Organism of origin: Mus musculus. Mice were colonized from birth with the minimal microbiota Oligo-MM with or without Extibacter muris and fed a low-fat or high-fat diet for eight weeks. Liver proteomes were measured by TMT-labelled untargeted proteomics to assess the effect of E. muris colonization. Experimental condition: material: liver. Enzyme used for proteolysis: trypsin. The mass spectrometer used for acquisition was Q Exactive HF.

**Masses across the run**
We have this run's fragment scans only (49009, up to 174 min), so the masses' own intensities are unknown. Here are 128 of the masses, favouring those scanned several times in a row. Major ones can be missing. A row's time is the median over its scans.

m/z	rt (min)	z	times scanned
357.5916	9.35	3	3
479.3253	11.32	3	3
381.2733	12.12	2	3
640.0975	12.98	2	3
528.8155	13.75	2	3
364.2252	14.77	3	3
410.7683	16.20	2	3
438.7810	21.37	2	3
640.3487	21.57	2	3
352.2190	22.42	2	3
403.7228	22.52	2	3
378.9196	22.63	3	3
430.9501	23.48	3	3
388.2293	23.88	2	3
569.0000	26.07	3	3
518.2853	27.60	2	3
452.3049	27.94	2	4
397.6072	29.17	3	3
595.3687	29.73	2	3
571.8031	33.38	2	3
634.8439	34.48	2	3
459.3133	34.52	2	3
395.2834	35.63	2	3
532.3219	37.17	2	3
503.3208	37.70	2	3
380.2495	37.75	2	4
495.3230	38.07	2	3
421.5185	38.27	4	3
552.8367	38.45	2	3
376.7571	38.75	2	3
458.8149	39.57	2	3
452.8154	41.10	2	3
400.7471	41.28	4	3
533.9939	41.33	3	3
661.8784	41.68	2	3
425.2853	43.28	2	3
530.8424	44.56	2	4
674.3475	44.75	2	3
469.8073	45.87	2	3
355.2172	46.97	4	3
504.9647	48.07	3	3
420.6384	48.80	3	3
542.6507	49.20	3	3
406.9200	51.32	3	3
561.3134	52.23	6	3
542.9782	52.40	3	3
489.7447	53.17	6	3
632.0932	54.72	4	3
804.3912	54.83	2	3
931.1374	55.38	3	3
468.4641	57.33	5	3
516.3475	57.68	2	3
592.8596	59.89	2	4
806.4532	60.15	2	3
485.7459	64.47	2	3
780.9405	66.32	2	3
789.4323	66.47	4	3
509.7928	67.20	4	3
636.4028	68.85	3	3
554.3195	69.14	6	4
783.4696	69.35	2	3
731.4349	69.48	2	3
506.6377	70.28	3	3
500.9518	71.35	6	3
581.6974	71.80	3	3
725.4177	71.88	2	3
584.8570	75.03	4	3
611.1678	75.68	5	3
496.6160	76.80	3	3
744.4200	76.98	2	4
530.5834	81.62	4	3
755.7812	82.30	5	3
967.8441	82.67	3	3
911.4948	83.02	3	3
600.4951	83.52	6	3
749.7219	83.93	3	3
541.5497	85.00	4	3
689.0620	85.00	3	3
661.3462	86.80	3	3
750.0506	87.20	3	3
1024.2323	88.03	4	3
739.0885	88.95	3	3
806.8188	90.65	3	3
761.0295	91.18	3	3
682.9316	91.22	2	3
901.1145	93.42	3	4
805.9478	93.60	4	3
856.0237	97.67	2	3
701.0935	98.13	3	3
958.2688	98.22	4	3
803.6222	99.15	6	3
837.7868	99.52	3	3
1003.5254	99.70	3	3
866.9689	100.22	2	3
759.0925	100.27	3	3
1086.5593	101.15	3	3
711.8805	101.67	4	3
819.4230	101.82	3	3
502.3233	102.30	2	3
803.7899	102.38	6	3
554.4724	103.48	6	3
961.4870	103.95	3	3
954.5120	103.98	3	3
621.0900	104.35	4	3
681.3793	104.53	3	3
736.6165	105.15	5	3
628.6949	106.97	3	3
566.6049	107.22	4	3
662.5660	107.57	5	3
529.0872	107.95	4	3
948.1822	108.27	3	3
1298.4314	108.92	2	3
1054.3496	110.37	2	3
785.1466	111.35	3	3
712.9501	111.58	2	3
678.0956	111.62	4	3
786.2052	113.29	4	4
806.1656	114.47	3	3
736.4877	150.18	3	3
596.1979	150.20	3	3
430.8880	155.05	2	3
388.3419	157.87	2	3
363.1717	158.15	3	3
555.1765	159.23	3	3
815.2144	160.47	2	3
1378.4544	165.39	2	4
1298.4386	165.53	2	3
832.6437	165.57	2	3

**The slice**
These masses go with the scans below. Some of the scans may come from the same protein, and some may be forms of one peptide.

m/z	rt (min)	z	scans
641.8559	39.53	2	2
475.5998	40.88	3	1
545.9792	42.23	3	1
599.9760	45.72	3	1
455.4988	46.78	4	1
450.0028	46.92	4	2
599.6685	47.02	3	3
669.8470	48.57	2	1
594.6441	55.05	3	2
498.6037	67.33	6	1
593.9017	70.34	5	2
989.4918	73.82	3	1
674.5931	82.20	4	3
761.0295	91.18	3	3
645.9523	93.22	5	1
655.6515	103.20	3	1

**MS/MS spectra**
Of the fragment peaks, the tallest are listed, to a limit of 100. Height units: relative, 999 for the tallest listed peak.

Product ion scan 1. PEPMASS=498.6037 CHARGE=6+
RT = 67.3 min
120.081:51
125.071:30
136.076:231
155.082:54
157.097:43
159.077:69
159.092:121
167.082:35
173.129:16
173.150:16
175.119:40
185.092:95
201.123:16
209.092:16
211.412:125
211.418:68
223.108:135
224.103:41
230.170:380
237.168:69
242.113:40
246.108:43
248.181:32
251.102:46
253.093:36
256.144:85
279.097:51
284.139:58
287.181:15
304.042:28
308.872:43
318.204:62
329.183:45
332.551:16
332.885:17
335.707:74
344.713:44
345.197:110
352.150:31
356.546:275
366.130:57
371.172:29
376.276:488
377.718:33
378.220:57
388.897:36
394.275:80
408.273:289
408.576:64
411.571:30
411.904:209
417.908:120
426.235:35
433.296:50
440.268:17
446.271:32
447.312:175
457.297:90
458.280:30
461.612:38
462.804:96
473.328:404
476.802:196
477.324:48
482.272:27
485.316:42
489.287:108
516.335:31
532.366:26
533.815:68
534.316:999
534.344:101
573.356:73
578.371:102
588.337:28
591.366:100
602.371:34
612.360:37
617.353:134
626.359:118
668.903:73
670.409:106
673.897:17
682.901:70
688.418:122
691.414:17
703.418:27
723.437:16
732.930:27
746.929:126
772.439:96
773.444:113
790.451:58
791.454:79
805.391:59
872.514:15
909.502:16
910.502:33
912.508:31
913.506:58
Proposed peptide: (tmt)-DIK(tmt)HDPSLQPWSASYDPGSAK(tmt)
Conf.: 0.99
Next best: none
Fragment annotation:
534.316 → b5 2+
376.276 → y1
230.170 → cleaved tag
408.273 → b3 2+
356.546 → b5 3+
136.076 → Y immonium
476.802 → b4 2+
447.312 → y2
223.108 → internal-SY-CO
617.353 → b7-H2O 2+
746.929 → b9 2+
688.418 → y5
159.092 → W immonium
417.908 → b7 3+
626.359 → b7 2+
345.197 → b1
670.409 → y5-H2O
534.344 → y3
591.366 → y4
185.092 → internal-PS
256.144 → internal-PW-CO
335.707 → y5-H2O 2+
573.356 → y4-H2O
682.901 → b8 2+
159.077 → internal-SA
318.204 → b4 3+
284.139 → internal-PW
366.130 → internal-SYD
155.082 → internal-PG
279.097 → internal-YD
251.102 → internal-SY
329.183 → internal-SLQ
344.713 → y5 2+
157.097 → internal-PS-CO
246.108 → internal-SAS
224.103 → internal-PGS-H2O
242.113 → internal-PGS
253.093 → internal-HD
388.897 → b6 3+
426.235 → internal-PSLQ
167.082 → internal-PS-H2O
516.335 → y3-H2O
458.280 → b2
371.172 → internal-PWS
440.268 → b2-H2O
673.897 → b8-H2O 2+
201.123 → internal-SL
173.129 → internal-SL-CO
723.437 → internal-IK(tmt)HD
287.181 → y4-H2O 2+

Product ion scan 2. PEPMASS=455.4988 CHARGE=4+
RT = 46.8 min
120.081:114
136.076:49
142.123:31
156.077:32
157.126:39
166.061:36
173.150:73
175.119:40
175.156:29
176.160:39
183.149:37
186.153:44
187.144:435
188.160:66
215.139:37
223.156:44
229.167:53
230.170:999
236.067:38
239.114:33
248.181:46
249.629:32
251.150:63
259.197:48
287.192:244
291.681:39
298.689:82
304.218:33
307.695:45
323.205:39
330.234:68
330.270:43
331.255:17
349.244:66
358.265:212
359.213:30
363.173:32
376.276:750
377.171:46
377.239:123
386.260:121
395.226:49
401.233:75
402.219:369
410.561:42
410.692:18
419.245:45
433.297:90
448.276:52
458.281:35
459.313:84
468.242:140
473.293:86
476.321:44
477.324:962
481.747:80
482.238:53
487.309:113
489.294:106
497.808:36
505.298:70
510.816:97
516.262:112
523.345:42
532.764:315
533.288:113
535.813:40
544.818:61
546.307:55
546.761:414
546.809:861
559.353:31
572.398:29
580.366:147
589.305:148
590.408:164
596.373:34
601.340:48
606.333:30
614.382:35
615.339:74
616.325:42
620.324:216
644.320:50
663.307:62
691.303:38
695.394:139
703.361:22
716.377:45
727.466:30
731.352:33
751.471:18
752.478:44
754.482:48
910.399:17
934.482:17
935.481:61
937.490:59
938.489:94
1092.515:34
Proposed peptide: (tmt)-GDNQSPIELHTK(tmt) and a sodium ion in place of a proton (+21.982 Da), position not fixed by the fragments
Conf.: 0.90
Next best: none
Fragment annotation:
230.170 → cleaved tag
477.324 → y2
376.276 → y1
402.219 → b2
287.192 → b1
358.265 → y1-H2O
516.262 → b3
459.313 → y2-H2O
298.689 → y3-H2O 2+
544.818 → y7 2+
644.320 → b4
259.197 → a1
307.695 → y3 2+
616.325 → a4
535.813 → y7-H2O 2+
614.382 → y3
596.373 → y3-H2O
1092.515 → b8
731.352 → b5
727.466 → y4
703.361 → a5

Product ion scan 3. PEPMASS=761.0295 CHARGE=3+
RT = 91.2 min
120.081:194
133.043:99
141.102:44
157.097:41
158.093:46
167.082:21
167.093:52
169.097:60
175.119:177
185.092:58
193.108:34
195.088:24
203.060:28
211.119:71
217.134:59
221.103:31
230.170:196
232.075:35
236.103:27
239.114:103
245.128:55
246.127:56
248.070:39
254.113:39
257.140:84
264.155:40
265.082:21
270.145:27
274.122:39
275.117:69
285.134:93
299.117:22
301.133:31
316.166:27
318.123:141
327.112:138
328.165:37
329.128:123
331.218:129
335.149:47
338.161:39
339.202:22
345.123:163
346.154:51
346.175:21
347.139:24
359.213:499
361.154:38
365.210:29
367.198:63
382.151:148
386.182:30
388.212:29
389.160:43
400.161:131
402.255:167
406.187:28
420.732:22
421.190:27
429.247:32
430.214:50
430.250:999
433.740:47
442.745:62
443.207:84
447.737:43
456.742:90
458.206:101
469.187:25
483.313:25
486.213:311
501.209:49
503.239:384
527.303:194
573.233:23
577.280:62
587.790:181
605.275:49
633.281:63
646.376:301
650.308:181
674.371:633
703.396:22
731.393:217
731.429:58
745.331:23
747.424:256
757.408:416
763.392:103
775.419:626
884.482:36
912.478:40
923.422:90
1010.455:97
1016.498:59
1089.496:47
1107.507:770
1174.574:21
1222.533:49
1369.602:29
Proposed peptide: (tmt)-EAPFTHFDPSC(cam)LFPAC(cam)R
Conf.: 0.99
Next best: none
Fragment annotation:
430.250 → b2
1107.507 → y9
674.371 → b4
775.419 → b5
359.213 → b1
757.408 → b5-H2O
503.239 → y4
486.213 → y4-NH3
646.376 → a4
747.424 → a5
230.170 → cleaved tag
120.081 → F immonium
527.303 → b3
587.790 → b8 2+
650.308 → y5
175.119 → y1
402.255 → a2
345.123 → internal-PSC(cam)
318.123 → y2-NH3
327.112 → internal-PSC(cam)-H2O
400.161 → internal-HFD
331.218 → a1
329.128 → internal-PAC(cam)
763.392 → y6
239.114 → internal-TH
458.206 → internal-PSC(cam)L
133.043 → C(cam) immonium
1010.455 → y8
285.134 → internal-HF
456.742 → b6 2+
923.422 → y7
257.140 → internal-HF-CO
211.119 → internal-TH-CO
633.281 → y5-NH3
169.097 → internal-AP
217.134 → internal-PF-CO
185.092 → internal-PS
246.127 → internal-C(cam)L-CO
245.128 → internal-PF
501.209 → internal-THFD
605.275 → internal-PSC(cam)LF
1222.533 → y10
335.149 → y2
1089.496 → y9-H2O
158.093 → y1-NH3
141.102 → internal-AP-CO
447.737 → b6-H2O 2+
389.160 → y3-NH3
157.097 → internal-PS-CO
912.478 → b6
274.122 → internal-C(cam)L
248.070 → internal-SC(cam)
361.154 → internal-SC(cam)L
328.165 → internal-PFT-H2O
884.482 → a6
232.075 → internal-AC(cam)
429.247 → internal-LFPA
221.103 → internal-TH-H2O
386.182 → internal-FTH
1369.602 → y11
406.187 → y3
316.166 → internal-APF
421.190 → internal-C(cam)LF
745.331 → internal-PFTHFD
167.082 → internal-PS-H2O
1174.574 → b8
346.175 → internal-PFT

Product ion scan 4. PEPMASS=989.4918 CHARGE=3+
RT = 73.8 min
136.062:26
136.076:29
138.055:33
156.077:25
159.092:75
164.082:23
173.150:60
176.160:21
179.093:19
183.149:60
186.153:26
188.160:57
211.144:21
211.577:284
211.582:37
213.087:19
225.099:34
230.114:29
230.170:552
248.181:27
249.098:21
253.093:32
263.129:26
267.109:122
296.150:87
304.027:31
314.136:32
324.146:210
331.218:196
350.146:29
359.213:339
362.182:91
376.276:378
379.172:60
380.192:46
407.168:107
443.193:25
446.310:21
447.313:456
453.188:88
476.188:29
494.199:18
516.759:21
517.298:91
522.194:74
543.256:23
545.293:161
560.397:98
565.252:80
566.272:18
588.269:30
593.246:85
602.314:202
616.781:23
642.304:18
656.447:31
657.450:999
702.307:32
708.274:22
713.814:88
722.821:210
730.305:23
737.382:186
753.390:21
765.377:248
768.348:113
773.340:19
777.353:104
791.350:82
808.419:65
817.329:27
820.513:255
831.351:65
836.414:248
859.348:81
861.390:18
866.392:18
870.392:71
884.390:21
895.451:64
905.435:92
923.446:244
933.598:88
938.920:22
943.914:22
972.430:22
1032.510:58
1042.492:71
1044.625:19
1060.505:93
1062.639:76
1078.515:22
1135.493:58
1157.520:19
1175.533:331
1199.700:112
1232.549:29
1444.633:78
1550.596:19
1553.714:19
Proposed peptide: (tmt)-EWGYASHN(deam)GPDHWHELYPIAK(tmt)
Conf.: 0.99
Next best: none
Fragment annotation:
657.450 → y4
230.170 → cleaved tag
447.313 → y2
376.276 → y1
359.213 → b1
1175.533 → b8
820.513 → y5
765.377 → b4
836.414 → b5
923.446 → b6
324.146 → internal-HW
722.821 → b11 2+
602.314 → b3
331.218 → a1
737.382 → a4
545.293 → b2
267.109 → internal-HE
1199.700 → y8
407.168 → internal-HN(deam)GP
560.397 → y3
1060.505 → b7
905.435 → b6-H2O
517.298 → a2
362.182 → internal-HEL-H2O
713.814 → b11-H2O 2+
453.188 → internal-WHE
933.598 → y6
296.150 → internal-HW-CO
791.350 → b12 2+
1444.633 → b11
1062.639 → y7
159.092 → W immonium
1042.492 → b7-H2O
808.419 → a5
895.451 → a6
183.149 → internal-PI-CO
1032.510 → a7
380.192 → internal-HEL
225.099 → internal-SH
253.093 → internal-HN(deam)
588.269 → b8 2+
136.076 → Y immonium
1232.549 → b9
350.146 → internal-PDH
543.256 → internal-HELY
616.781 → b9 2+
943.914 → b14-H2O 2+
884.390 → b13 2+
211.144 → internal-PI
249.098 → internal-HE-H2O
1044.625 → y7-H2O
1157.520 → b8-H2O
213.087 → internal-PD
566.272 → internal-WHEL

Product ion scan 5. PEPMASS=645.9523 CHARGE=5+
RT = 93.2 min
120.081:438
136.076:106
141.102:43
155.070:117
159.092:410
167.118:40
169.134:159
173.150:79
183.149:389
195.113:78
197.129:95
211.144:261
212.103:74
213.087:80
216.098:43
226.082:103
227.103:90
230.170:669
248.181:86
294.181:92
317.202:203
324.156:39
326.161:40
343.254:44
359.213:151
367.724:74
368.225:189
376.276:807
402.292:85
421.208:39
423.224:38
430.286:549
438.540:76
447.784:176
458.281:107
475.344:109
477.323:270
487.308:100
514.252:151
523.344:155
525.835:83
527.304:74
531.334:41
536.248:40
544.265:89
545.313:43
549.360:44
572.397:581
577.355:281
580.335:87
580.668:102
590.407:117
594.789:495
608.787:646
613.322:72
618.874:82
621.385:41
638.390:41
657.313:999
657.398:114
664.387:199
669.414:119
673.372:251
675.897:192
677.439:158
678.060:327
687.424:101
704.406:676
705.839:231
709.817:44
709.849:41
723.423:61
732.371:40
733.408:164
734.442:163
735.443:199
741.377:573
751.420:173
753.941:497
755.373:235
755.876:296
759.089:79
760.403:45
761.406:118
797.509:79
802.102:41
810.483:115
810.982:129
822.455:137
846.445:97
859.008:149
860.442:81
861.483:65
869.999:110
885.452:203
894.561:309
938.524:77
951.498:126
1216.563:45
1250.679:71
Proposed peptide: (tmt)-SLFSSAENEPPVPLVGNWRPPQPVK(tmt) plus a sodium ion in place of a proton (+21.982 Da), site not determined
Conf.: 0.90
Next best: none
Fragment annotation:
376.276 → y1
704.406 → y10 2+
230.170 → cleaved tag
572.397 → y3
430.286 → b2
753.941 → y11 2+
120.081 → F immonium
159.092 → W immonium
894.561 → y6
577.355 → b3
317.202 → b1
664.387 → b4
675.897 → y9 2+
447.784 → y6 2+
751.420 → b5
733.408 → b5-H2O
514.252 → internal-GNWR
859.008 → y13 2+
822.455 → b6
810.982 → y12 2+ isotope
951.498 → b7
810.483 → y12 2+
475.344 → y2
294.181 → internal-PPV
402.292 → a2
525.835 → y7 2+
618.874 → y8 2+
759.089 → y18 3+
797.509 → y5
723.423 → a5
1216.563 → b9
549.360 → a3
802.102 → y19 3+

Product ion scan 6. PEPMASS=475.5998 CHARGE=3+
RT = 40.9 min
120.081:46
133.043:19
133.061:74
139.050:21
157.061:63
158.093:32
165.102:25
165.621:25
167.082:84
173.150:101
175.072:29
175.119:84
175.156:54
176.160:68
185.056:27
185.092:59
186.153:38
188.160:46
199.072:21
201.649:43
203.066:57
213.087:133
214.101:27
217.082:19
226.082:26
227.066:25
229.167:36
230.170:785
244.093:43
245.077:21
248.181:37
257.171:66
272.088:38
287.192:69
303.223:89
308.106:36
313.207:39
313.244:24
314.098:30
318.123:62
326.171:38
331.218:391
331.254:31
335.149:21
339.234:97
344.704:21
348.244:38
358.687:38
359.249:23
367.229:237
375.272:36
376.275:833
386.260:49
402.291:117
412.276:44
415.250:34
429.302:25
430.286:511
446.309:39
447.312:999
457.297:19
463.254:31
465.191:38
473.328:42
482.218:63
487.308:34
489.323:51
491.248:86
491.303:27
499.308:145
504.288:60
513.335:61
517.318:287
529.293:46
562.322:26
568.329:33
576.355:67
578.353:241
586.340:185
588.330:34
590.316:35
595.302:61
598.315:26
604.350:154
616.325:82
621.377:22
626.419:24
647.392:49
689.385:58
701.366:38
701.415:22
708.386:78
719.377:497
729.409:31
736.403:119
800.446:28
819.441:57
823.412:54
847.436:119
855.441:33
Proposed peptide: (tmt)-TVSSDQMAK(tmt)
Conf.: 0.99
Next best: none
Fragment annotation:
447.312 → y2
376.275 → y1
230.170 → cleaved tag
430.286 → b2
719.377 → b5
331.218 → b1
517.318 → b3
578.353 → y3
586.340 → b4-H2O
604.350 → b4
499.308 → b3-H2O
847.436 → b6
402.291 → a2
303.223 → a1
576.355 → a4
157.061 → internal-SS-H2O
689.385 → y4-NH3
819.441 → a6
203.066 → internal-SD
489.323 → a3
412.276 → b2-H2O
244.093 → internal-DQ
701.366 → b5-H2O
175.072 → internal-SS
185.056 → internal-SD-H2O
429.302 → y2-H2O
359.249 → y1-NH3

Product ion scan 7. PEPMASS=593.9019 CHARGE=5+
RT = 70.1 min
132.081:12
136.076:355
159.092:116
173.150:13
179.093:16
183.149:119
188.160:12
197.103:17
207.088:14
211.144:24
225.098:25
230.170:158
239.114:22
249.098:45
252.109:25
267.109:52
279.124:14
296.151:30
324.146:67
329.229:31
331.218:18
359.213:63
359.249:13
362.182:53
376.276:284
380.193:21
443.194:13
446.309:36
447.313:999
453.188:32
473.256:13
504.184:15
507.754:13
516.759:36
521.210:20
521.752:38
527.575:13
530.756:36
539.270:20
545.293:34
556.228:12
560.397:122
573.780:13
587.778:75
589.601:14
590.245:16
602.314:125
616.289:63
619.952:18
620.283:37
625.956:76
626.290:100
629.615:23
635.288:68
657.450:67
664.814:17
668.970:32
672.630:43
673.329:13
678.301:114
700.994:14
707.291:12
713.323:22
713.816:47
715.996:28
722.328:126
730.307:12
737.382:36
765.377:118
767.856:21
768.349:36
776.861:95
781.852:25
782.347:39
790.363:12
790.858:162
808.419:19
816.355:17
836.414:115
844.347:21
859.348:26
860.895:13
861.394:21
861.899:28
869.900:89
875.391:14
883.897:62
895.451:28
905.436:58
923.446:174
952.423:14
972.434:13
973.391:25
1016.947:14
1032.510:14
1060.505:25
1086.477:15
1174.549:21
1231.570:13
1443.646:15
Against scan 4, this peptide measures about 0.98 Da lighter. The peaks in common include scan 4's b4, b5, b6, b7, y1, y2, y3 and y4. Moved by the same mass, divided by the ion's charge: scan 4's b8 to 1174.549, b8 2+ to 587.778, b9 to 1231.570, b9 2+ to 616.289, b11 to 1443.646.
Proposed peptide: (tmt)-EWGYASHNGPDHWHELYPIAK(tmt)
Conf.: 0.99
Next best: none
Fragment annotation:
447.313 → y2
136.076 → Y immonium
376.276 → y1
923.446 → b6
790.858 → b12 2+
230.170 → cleaved tag
722.328 → b11 2+
602.314 → b3
560.397 → y3
183.149 → internal-PI-CO
765.377 → b4
159.092 → W immonium
836.414 → b5
678.301 → b15 3+
587.778 → b8 2+
635.288 → b14 3+
657.450 → y4
324.146 → internal-HW
359.213 → b1
616.289 → b9 2+
883.897 → b13 2+
905.436 → b6-H2O
362.182 → internal-HEL-H2O
267.109 → internal-HE
713.816 → b11-NH3 2+
249.098 → internal-HE-H2O
782.347 → b12-NH3 2+
521.752 → b7-H2O 2+
530.756 → b7 2+
737.382 → a4
545.293 → b2
453.188 → internal-WHE
329.229 → y4 2+
296.151 → internal-HW-CO
895.451 → a6
715.996 → b16 3+
252.109 → internal-HN
1060.505 → b7
225.098 → internal-SH
781.852 → b12-H2O 2+
211.144 → internal-PI
239.114 → internal-HE-CO
713.323 → b11-H2O 2+
1174.549 → b8
380.193 → internal-HEL
808.419 → a5
331.218 → a1
197.103 → internal-SH-CO
664.814 → b10 2+
590.245 → internal-HWHE
1443.646 → b11
589.601 → b13 3+
207.088 → internal-SH-H2O
875.391 → b13-NH3 2+
952.423 → b14 2+
1032.510 → a7
1016.947 → b15 2+
527.575 → b12 3+
359.249 → y1-NH3
1231.570 → b9

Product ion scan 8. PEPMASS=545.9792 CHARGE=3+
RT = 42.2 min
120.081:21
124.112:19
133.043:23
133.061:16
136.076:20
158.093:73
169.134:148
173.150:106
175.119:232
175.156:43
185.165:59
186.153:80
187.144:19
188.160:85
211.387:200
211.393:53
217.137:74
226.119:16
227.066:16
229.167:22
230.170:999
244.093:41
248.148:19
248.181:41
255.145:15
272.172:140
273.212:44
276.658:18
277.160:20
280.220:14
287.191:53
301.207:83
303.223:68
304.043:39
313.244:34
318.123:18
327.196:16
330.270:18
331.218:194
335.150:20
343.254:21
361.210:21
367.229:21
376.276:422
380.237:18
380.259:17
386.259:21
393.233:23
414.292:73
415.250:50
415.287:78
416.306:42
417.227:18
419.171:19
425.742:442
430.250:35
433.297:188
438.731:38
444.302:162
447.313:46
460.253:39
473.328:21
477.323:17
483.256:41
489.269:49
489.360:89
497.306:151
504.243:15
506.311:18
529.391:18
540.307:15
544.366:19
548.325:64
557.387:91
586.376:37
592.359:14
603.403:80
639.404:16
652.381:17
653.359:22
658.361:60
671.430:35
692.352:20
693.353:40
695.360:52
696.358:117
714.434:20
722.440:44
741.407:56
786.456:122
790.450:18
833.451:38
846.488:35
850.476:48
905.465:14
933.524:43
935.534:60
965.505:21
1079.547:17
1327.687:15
Proposed peptide: (tmt)-TILNN(deam)GK(tmt)TC(cam)R
Conf.: 0.99
Next best: none
Fragment annotation:
230.170 → cleaved tag
425.742 → y5 2+
175.119 → y1
331.218 → b1
444.302 → b2
786.456 → b5
557.387 → b3
158.093 → y1-NH3
303.223 → a1
850.476 → y5
416.306 → a2
483.256 → y6 2+
833.451 → y5-NH3
671.430 → b4
133.043 → C(cam) immonium
653.359 → y9 2+
965.505 → y6
335.150 → y2
419.171 → y3-NH3
318.123 → y2-NH3
417.227 → y5-NH3 2+
529.391 → a3
1079.547 → y7
540.307 → prec-NH3 3+
592.359 → b7-NH3 2+

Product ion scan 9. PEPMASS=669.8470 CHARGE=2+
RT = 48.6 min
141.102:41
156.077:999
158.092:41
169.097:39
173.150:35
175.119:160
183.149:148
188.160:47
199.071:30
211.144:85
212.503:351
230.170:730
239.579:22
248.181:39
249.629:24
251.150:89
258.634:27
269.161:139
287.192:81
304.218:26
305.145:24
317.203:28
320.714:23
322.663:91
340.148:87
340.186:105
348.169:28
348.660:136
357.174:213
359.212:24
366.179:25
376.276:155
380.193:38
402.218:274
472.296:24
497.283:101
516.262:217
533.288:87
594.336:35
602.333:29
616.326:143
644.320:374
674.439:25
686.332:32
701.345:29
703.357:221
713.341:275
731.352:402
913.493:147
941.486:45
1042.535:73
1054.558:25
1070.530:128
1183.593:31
Against scan 2, this peptide measures about 480.29 Da lighter. Recurring here: scan 2's b1, b2, b3, b4 and b5.
Proposed peptide: (tmt)-GDNQSPIELH
Conf.: 0.99
Next best: none
Fragment annotation:
156.077 → y1
230.170 → cleaved tag
731.352 → b5
644.320 → b4
713.341 → b5-H2O
402.218 → b2
703.357 → a5
516.262 → b3
183.149 → internal-PI-CO
913.493 → a7
616.326 → a4
269.161 → y2
1070.530 → b8
340.186 → internal-PIE
251.150 → y2-H2O
211.144 → internal-PI
287.192 → b1
1042.535 → a8
941.486 → b7
380.193 → y3-H2O

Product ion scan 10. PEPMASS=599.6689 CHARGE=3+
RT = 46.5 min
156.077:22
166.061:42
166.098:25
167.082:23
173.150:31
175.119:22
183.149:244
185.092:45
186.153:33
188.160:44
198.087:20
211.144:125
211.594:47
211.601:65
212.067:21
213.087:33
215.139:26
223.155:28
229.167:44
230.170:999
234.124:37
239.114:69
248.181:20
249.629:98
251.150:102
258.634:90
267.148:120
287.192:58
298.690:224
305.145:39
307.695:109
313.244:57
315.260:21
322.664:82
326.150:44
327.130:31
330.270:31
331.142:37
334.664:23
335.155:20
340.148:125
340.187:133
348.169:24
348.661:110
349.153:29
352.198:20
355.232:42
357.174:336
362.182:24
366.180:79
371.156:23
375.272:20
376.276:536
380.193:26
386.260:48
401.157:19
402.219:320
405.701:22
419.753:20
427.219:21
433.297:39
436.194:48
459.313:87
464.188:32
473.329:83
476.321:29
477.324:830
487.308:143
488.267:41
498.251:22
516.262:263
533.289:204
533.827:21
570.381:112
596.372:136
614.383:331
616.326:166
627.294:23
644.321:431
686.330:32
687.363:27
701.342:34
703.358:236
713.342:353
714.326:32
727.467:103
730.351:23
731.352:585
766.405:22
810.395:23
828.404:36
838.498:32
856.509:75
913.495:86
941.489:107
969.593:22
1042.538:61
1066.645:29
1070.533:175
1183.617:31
Relative to scan 2, the neutral mass is about 21.98 Da lighter. Recurring here: scan 2's b3, b4, b5, y1, y2, y3, y3 2+ and y4. Shifted by that mass, divided by the ion's charge: scan 2's b8 to 1070.533, y7 2+ to 533.827.
Proposed peptide: (tmt)-GDNQSPIELHTK(tmt)
Conf.: 0.99
Next best: none
Fragment annotation:
230.170 → cleaved tag
477.324 → y2
731.352 → b5
376.276 → y1
644.321 → b4
713.342 → b5-H2O
614.383 → y3
402.219 → b2
516.262 → b3
183.149 → internal-PI-CO
703.358 → a5
298.690 → y3-H2O 2+
1070.533 → b8
616.326 → a4
596.372 → y3-H2O
340.187 → internal-PIE
211.144 → internal-PI
307.695 → y3 2+
941.489 → b7
727.467 → y4
251.150 → internal-LH
459.313 → y2-H2O
913.495 → a7
856.509 → y5
239.114 → internal-HT
1042.538 → a8
287.192 → b1
185.092 → internal-SP
355.232 → y4-H2O 2+
488.267 → a3
828.404 → b6
838.498 → y5-H2O
714.326 → b5-NH3
1183.617 → b9
1066.645 → y7
223.155 → internal-LH-CO
380.193 → internal-ELH
362.182 → internal-ELH-H2O
627.294 → b4-NH3
810.395 → b6-H2O
167.082 → internal-SP-H2O
969.593 → y6
498.251 → b3-H2O
533.827 → y7 2+
427.219 → internal-SPIE
352.198 → internal-LHT
419.753 → y5-H2O 2+

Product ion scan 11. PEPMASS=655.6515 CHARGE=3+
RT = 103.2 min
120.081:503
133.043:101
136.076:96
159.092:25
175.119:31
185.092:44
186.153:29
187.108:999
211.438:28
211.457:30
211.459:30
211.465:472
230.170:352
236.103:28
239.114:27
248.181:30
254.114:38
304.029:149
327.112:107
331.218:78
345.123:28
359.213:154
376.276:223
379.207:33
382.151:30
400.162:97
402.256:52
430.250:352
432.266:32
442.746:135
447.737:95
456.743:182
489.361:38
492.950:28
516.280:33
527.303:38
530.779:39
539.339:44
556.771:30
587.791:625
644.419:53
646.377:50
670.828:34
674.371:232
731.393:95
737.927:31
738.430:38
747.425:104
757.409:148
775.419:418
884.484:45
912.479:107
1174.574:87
Relative to scan 3, the neutral mass is about 316.13 Da lighter. Shared peaks include that scan's b2, b3, b4, b5, b6, b6 2+, b8 and b8 2+. Shifted by that mass: scan 3's y4 to 187.108 (y2 here).
Proposed peptide: (tmt)-EAPFTHFDPSC(cam)LFPA
Conf.: 0.99
Next best: none
Fragment annotation:
187.108 → y2
587.791 → b8 2+
120.081 → F immonium
775.419 → b5
230.170 → cleaved tag
430.250 → b2
674.371 → b4
456.743 → b6 2+
359.213 → b1
757.409 → b5-H2O
327.112 → internal-PSC(cam)-H2O
912.479 → b6
747.425 → a5
133.043 → C(cam) immonium
400.162 → internal-HFD
447.737 → b6-H2O 2+
1174.574 → b8
331.218 → a1
402.256 → a2
646.377 → a4
884.484 → a6
185.092 → internal-PS
527.303 → b3
670.828 → b10-H2O 2+
345.123 → internal-PSC(cam)
239.114 → internal-TH

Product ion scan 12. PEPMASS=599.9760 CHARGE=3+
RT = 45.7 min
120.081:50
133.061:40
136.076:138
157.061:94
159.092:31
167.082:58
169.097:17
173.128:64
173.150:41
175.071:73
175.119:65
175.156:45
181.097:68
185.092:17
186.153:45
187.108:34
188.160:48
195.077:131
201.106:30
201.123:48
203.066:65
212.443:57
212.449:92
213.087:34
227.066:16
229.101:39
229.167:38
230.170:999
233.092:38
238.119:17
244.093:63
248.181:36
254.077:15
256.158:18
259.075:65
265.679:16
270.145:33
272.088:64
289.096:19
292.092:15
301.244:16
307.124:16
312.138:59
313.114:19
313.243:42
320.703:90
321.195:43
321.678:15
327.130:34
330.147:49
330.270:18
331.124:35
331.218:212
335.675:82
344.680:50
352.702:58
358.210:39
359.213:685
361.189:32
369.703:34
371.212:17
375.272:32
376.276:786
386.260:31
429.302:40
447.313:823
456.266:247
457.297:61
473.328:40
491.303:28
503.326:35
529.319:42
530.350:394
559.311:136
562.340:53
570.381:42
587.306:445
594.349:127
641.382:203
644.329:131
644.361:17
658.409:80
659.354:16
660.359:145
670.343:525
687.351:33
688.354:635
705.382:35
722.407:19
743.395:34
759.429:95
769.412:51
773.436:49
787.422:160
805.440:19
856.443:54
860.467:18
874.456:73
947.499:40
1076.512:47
Proposed peptide: (tmt)-EPMTVSSDQM(ox)AK(tmt)
Conf.: 0.99
Next best: none
Fragment annotation:
230.170 → cleaved tag
447.313 → y2
376.276 → y1
359.213 → b1
688.354 → b4
670.343 → b4-H2O
587.306 → b3
530.350 → y3-CH4SO
456.266 → b2
331.218 → a1
787.422 → b5
660.359 → a4
559.311 → a3
594.349 → y3
759.429 → a5
157.061 → internal-SS-H2O
658.409 → y4-CH4SO
874.456 → b6
175.071 → internal-SS
203.066 → internal-SD
173.128 → internal-TV-CO
244.093 → internal-DQ
312.138 → internal-PMT-H2O
856.443 → b6-H2O
769.412 → b5-H2O
773.436 → y5-CH4SO
330.147 → internal-PMT
201.123 → internal-TV
1076.512 → b8
947.499 → y7-CH4SO
429.302 → y2-H2O
229.101 → internal-PM
705.382 → y4-NH3
331.124 → internal-SDQ
187.108 → internal-VS
201.106 → internal-PM-CO
313.114 → internal-SDQ-H2O
722.407 → y4
860.467 → y6-CH4SO
169.097 → internal-VS-H2O

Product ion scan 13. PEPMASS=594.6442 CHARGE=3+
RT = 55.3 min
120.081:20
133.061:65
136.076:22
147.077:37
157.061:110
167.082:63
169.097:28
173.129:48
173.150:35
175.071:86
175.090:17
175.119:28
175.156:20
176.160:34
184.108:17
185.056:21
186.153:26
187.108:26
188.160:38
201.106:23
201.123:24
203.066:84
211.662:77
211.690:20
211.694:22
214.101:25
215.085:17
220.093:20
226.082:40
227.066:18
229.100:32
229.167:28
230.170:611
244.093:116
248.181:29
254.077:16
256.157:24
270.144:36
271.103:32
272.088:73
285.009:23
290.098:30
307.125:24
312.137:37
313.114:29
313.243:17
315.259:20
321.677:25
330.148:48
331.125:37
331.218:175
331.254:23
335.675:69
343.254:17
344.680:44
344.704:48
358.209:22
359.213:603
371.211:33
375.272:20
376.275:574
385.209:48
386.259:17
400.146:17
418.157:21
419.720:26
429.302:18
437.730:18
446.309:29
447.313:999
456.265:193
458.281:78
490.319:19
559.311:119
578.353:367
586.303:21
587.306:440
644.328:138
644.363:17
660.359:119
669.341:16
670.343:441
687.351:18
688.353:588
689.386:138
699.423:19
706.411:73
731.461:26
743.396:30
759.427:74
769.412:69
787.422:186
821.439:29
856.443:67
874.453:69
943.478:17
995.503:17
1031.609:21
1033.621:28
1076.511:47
Compared with scan 12, the neutral mass is about 16.00 Da lighter. Shared peaks include that scan's b2, b3, b4, b5, b6, b8, y1 and y2. Shifted by that mass: that scan's y3 to 578.353, y4 to 706.411.
Proposed peptide: (tmt)-EPMTVSSDQMAK(tmt)
Conf.: 0.99
Next best: none
Fragment annotation:
447.313 → y2
230.170 → cleaved tag
359.213 → b1
688.353 → b4
376.275 → y1
670.343 → b4-H2O
587.306 → b3
578.353 → y3
456.265 → b2
787.422 → b5
331.218 → a1
689.386 → y4-NH3
559.311 → a3
660.359 → a4
244.093 → internal-DQ
157.061 → internal-SS-H2O
175.071 → internal-SS
203.066 → internal-SD
759.427 → a5
706.411 → y4
272.088 → internal-SSD-H2O
769.412 → b5-H2O
874.453 → b6
856.443 → b6-H2O
173.129 → internal-TV-CO
330.148 → internal-PMT
1076.511 → b8
312.137 → internal-PMT-H2O
331.125 → internal-SDQ
147.077 → internal-SS-CO
229.100 → internal-PM
290.098 → internal-SSD
821.439 → y5
313.114 → internal-SDQ-H2O
169.097 → internal-VS-H2O
187.108 → internal-VS
201.123 → internal-TV
201.106 → internal-PM-CO
185.056 → internal-SD-H2O
418.157 → internal-SSDQ
429.302 → y2-H2O
943.478 → b7-H2O
995.503 → y7

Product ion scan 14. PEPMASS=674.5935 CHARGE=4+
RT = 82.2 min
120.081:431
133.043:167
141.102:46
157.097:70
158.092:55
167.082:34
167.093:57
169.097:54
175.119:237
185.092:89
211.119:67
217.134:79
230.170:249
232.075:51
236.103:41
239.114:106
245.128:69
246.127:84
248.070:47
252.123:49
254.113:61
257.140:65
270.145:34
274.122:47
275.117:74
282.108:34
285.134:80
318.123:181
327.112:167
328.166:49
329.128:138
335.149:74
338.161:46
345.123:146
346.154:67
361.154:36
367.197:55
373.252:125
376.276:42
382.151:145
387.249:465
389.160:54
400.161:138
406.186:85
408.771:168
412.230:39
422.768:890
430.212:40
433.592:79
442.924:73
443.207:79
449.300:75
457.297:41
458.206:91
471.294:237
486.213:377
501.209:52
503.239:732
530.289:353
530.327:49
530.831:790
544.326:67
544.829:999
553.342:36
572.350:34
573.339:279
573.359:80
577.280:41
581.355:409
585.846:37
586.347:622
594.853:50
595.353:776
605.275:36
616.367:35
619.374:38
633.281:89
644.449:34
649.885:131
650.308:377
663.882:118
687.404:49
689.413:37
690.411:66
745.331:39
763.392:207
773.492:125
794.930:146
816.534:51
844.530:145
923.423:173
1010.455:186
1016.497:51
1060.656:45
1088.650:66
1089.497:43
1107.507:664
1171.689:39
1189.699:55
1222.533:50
Compared with scan 3, this peptide measures about 414.28 Da heavier. Shared peaks include that scan's y3, y4, y5, y6, y7, y8, y9 and y10. Moved by the same mass, divided by the ion's charge: that scan's b1 to 773.492 (b3 here), b2 to 844.530 (b4 here), b4 to 1088.650 (b6 here), b5 to 1189.699 (b7 here), b6 2+ to 663.882 (b8 2+ here).
Proposed peptide: (tmt)-GK(tmt)EAPFTHFDPSC(cam)LFPAC(cam)R
Conf.: 0.99
Next best: none
Fragment annotation:
544.829 → b6 2+
422.768 → b4 2+
595.353 → b7 2+
503.239 → y4
1107.507 → y9
586.347 → b7-H2O 2+
387.249 → b3 2+
120.081 → F immonium
650.308 → y5
486.213 → y4-NH3
530.289 → b10 3+
230.170 → cleaved tag
471.294 → b5 2+
175.119 → y1
763.392 → y6
1010.455 → y8
318.123 → y2-NH3
923.423 → y7
133.043 → C(cam) immonium
327.112 → internal-PSC(cam)-H2O
794.930 → b10 2+
345.123 → internal-PSC(cam)
844.530 → b4
329.128 → internal-PAC(cam)
400.161 → internal-HFD
773.492 → b3
663.882 → b8 2+
239.114 → internal-TH
458.206 → internal-PSC(cam)L
185.092 → internal-PS
633.281 → y5-NH3
406.186 → y3
246.127 → internal-C(cam)L-CO
285.134 → internal-HF
217.134 → internal-PF-CO
335.149 → y2
442.924 → b8 3+
157.097 → internal-PS-CO
245.128 → internal-PF
211.119 → internal-TH-CO
1088.650 → b6
257.140 → internal-HF-CO
158.092 → y1-NH3
1189.699 → b7
389.160 → y3-NH3
169.097 → internal-AP
501.209 → internal-THFD
232.075 → internal-AC(cam)
816.534 → a4
1222.533 → y10
252.123 → y4 2+
248.070 → internal-SC(cam)
274.122 → internal-C(cam)L
141.102 → internal-AP-CO
1060.656 → a6
1089.497 → y9-H2O
1171.689 → b7-H2O
745.331 → internal-PFTHFD
361.154 → internal-SC(cam)L
605.275 → internal-PSC(cam)LF
167.082 → internal-PS-H2O
644.449 → b2

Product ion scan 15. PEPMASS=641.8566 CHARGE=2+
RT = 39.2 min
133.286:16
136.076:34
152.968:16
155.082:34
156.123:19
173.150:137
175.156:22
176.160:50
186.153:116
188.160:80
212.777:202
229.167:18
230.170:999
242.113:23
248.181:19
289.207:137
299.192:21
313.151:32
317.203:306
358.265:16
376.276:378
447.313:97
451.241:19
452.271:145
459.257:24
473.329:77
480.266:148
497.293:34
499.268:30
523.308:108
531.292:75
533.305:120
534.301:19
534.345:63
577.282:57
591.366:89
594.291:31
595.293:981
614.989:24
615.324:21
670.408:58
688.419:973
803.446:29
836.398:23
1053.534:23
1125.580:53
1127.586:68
Relative to scan 1, the neutral mass is about 1703.88 Da lighter. Shared peaks include that scan's y1, y2, y3, y4 and y5.
Proposed peptide: (tmt)-SYDPGSAK(tmt)
Conf.: 0.99
Next best: none
Fragment annotation:
230.170 → cleaved tag
595.293 → b3
688.419 → y5
376.276 → y1
317.203 → b1
480.266 → b2
452.271 → a2
289.207 → a1
447.313 → y2
591.366 → y4
534.345 → y3
670.408 → y5-H2O
577.282 → b3-H2O
155.082 → internal-PG
136.076 → Y immonium
313.151 → internal-PGSA
803.446 → y6
242.113 → internal-PGS
836.398 → b6
358.265 → y1-H2O

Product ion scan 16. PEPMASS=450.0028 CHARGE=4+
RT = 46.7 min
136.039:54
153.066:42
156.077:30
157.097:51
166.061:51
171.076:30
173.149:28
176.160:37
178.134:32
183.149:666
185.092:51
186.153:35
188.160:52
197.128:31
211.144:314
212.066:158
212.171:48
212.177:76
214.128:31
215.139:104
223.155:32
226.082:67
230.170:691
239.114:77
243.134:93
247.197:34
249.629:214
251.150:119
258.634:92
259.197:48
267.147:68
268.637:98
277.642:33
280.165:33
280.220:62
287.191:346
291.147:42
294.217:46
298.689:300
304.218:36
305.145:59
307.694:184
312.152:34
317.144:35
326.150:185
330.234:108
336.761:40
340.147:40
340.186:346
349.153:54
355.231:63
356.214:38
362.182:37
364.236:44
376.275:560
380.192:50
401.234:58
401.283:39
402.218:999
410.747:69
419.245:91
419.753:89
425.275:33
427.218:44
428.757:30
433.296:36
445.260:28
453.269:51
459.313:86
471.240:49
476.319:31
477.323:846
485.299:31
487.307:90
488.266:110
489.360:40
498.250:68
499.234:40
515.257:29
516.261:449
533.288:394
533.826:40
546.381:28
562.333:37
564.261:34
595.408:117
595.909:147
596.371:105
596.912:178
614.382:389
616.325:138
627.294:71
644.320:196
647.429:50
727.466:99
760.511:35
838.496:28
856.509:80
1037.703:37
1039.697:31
Same neutral mass as scan 10, in a different charge state and at about the same time. Recurring here: that scan's b4, y1, y2, y3, y3 2+, y4, y5 and y7 2+.
Proposed peptide: (tmt)-GDNQSPIELHTK(tmt)
Conf.: 0.99
Next best: none
Fragment annotation:
402.218 → b2
477.323 → y2
230.170 → cleaved tag
183.149 → internal-PI-CO
376.275 → y1
516.261 → b3
614.382 → y3
287.191 → b1
340.186 → internal-PIE
211.144 → internal-PI
298.689 → y3-H2O 2+
644.320 → b4
307.694 → y3 2+
616.325 → a4
251.150 → internal-LH
488.266 → a3
596.371 → y3-H2O
215.139 → internal-IE-CO
727.466 → y4
243.134 → internal-IE
419.753 → y5-H2O 2+
459.313 → y2-H2O
856.509 → y5
239.114 → internal-HT
627.294 → b4-NH3
498.250 → b3-H2O
355.231 → y4-H2O 2+
157.097 → internal-SP-CO
185.092 → internal-SP
453.269 → internal-PIEL
380.192 → internal-ELH
259.197 → a1
427.218 → internal-SPIE
364.236 → y4 2+
533.826 → y7 2+
499.234 → b3-NH3
362.182 → internal-ELH-H2O
223.155 → internal-LH-CO
485.299 → y6 2+
428.757 → y5 2+
838.496 → y5-H2O

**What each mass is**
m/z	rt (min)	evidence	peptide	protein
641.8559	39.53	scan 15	(tmt)-SYDPGSAK(tmt)	Ca3
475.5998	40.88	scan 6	(tmt)-TVSSDQMAK(tmt)	Ca3
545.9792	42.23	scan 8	(tmt)-TILNN(deam)GK(tmt)TC(cam)R	Ca3
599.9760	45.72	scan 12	(tmt)-EPMTVSSDQM(ox)AK(tmt)	Ca3
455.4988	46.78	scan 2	(tmt)-GDNQSPIELHTK(tmt) with a sodium ion in place of a proton (+21.982 Da); the site is not settled	Ca3
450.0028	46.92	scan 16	(tmt)-GDNQSPIELHTK(tmt)	Ca3
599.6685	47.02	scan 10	(tmt)-GDNQSPIELHTK(tmt)	Ca3
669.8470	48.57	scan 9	(tmt)-GDNQSPIELH	Ca3
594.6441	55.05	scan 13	(tmt)-EPMTVSSDQMAK(tmt)	Ca3
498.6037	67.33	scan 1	(tmt)-DIK(tmt)HDPSLQPWSASYDPGSAK(tmt)	Ca3
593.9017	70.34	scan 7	(tmt)-EWGYASHNGPDHWHELYPIAK(tmt)	Ca3
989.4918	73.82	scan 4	(tmt)-EWGYASHN(deam)GPDHWHELYPIAK(tmt)	Ca3
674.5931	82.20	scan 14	(tmt)-GK(tmt)EAPFTHFDPSC(cam)LFPAC(cam)R	Ca3
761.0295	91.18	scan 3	(tmt)-EAPFTHFDPSC(cam)LFPAC(cam)R	Ca3
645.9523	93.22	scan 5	(tmt)-SLFSSAENEPPVPLVGNWRPPQPVK(tmt) plus a sodium ion in place of a proton (+21.982 Da), site not determined	Ca3
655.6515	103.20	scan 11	(tmt)-EAPFTHFDPSC(cam)LFPA	Ca3

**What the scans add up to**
- Scans 1, 2, 3, 4, 5, 6, 7, 8, 9, 10, 11, 12, 13, 14, 15 and 16: 12 peptides of Carbonic anhydrase 3 (Ca3, P16015). These scans cover residues 4-67, 170-188, 213-224 and 227-251 of its 260 residues.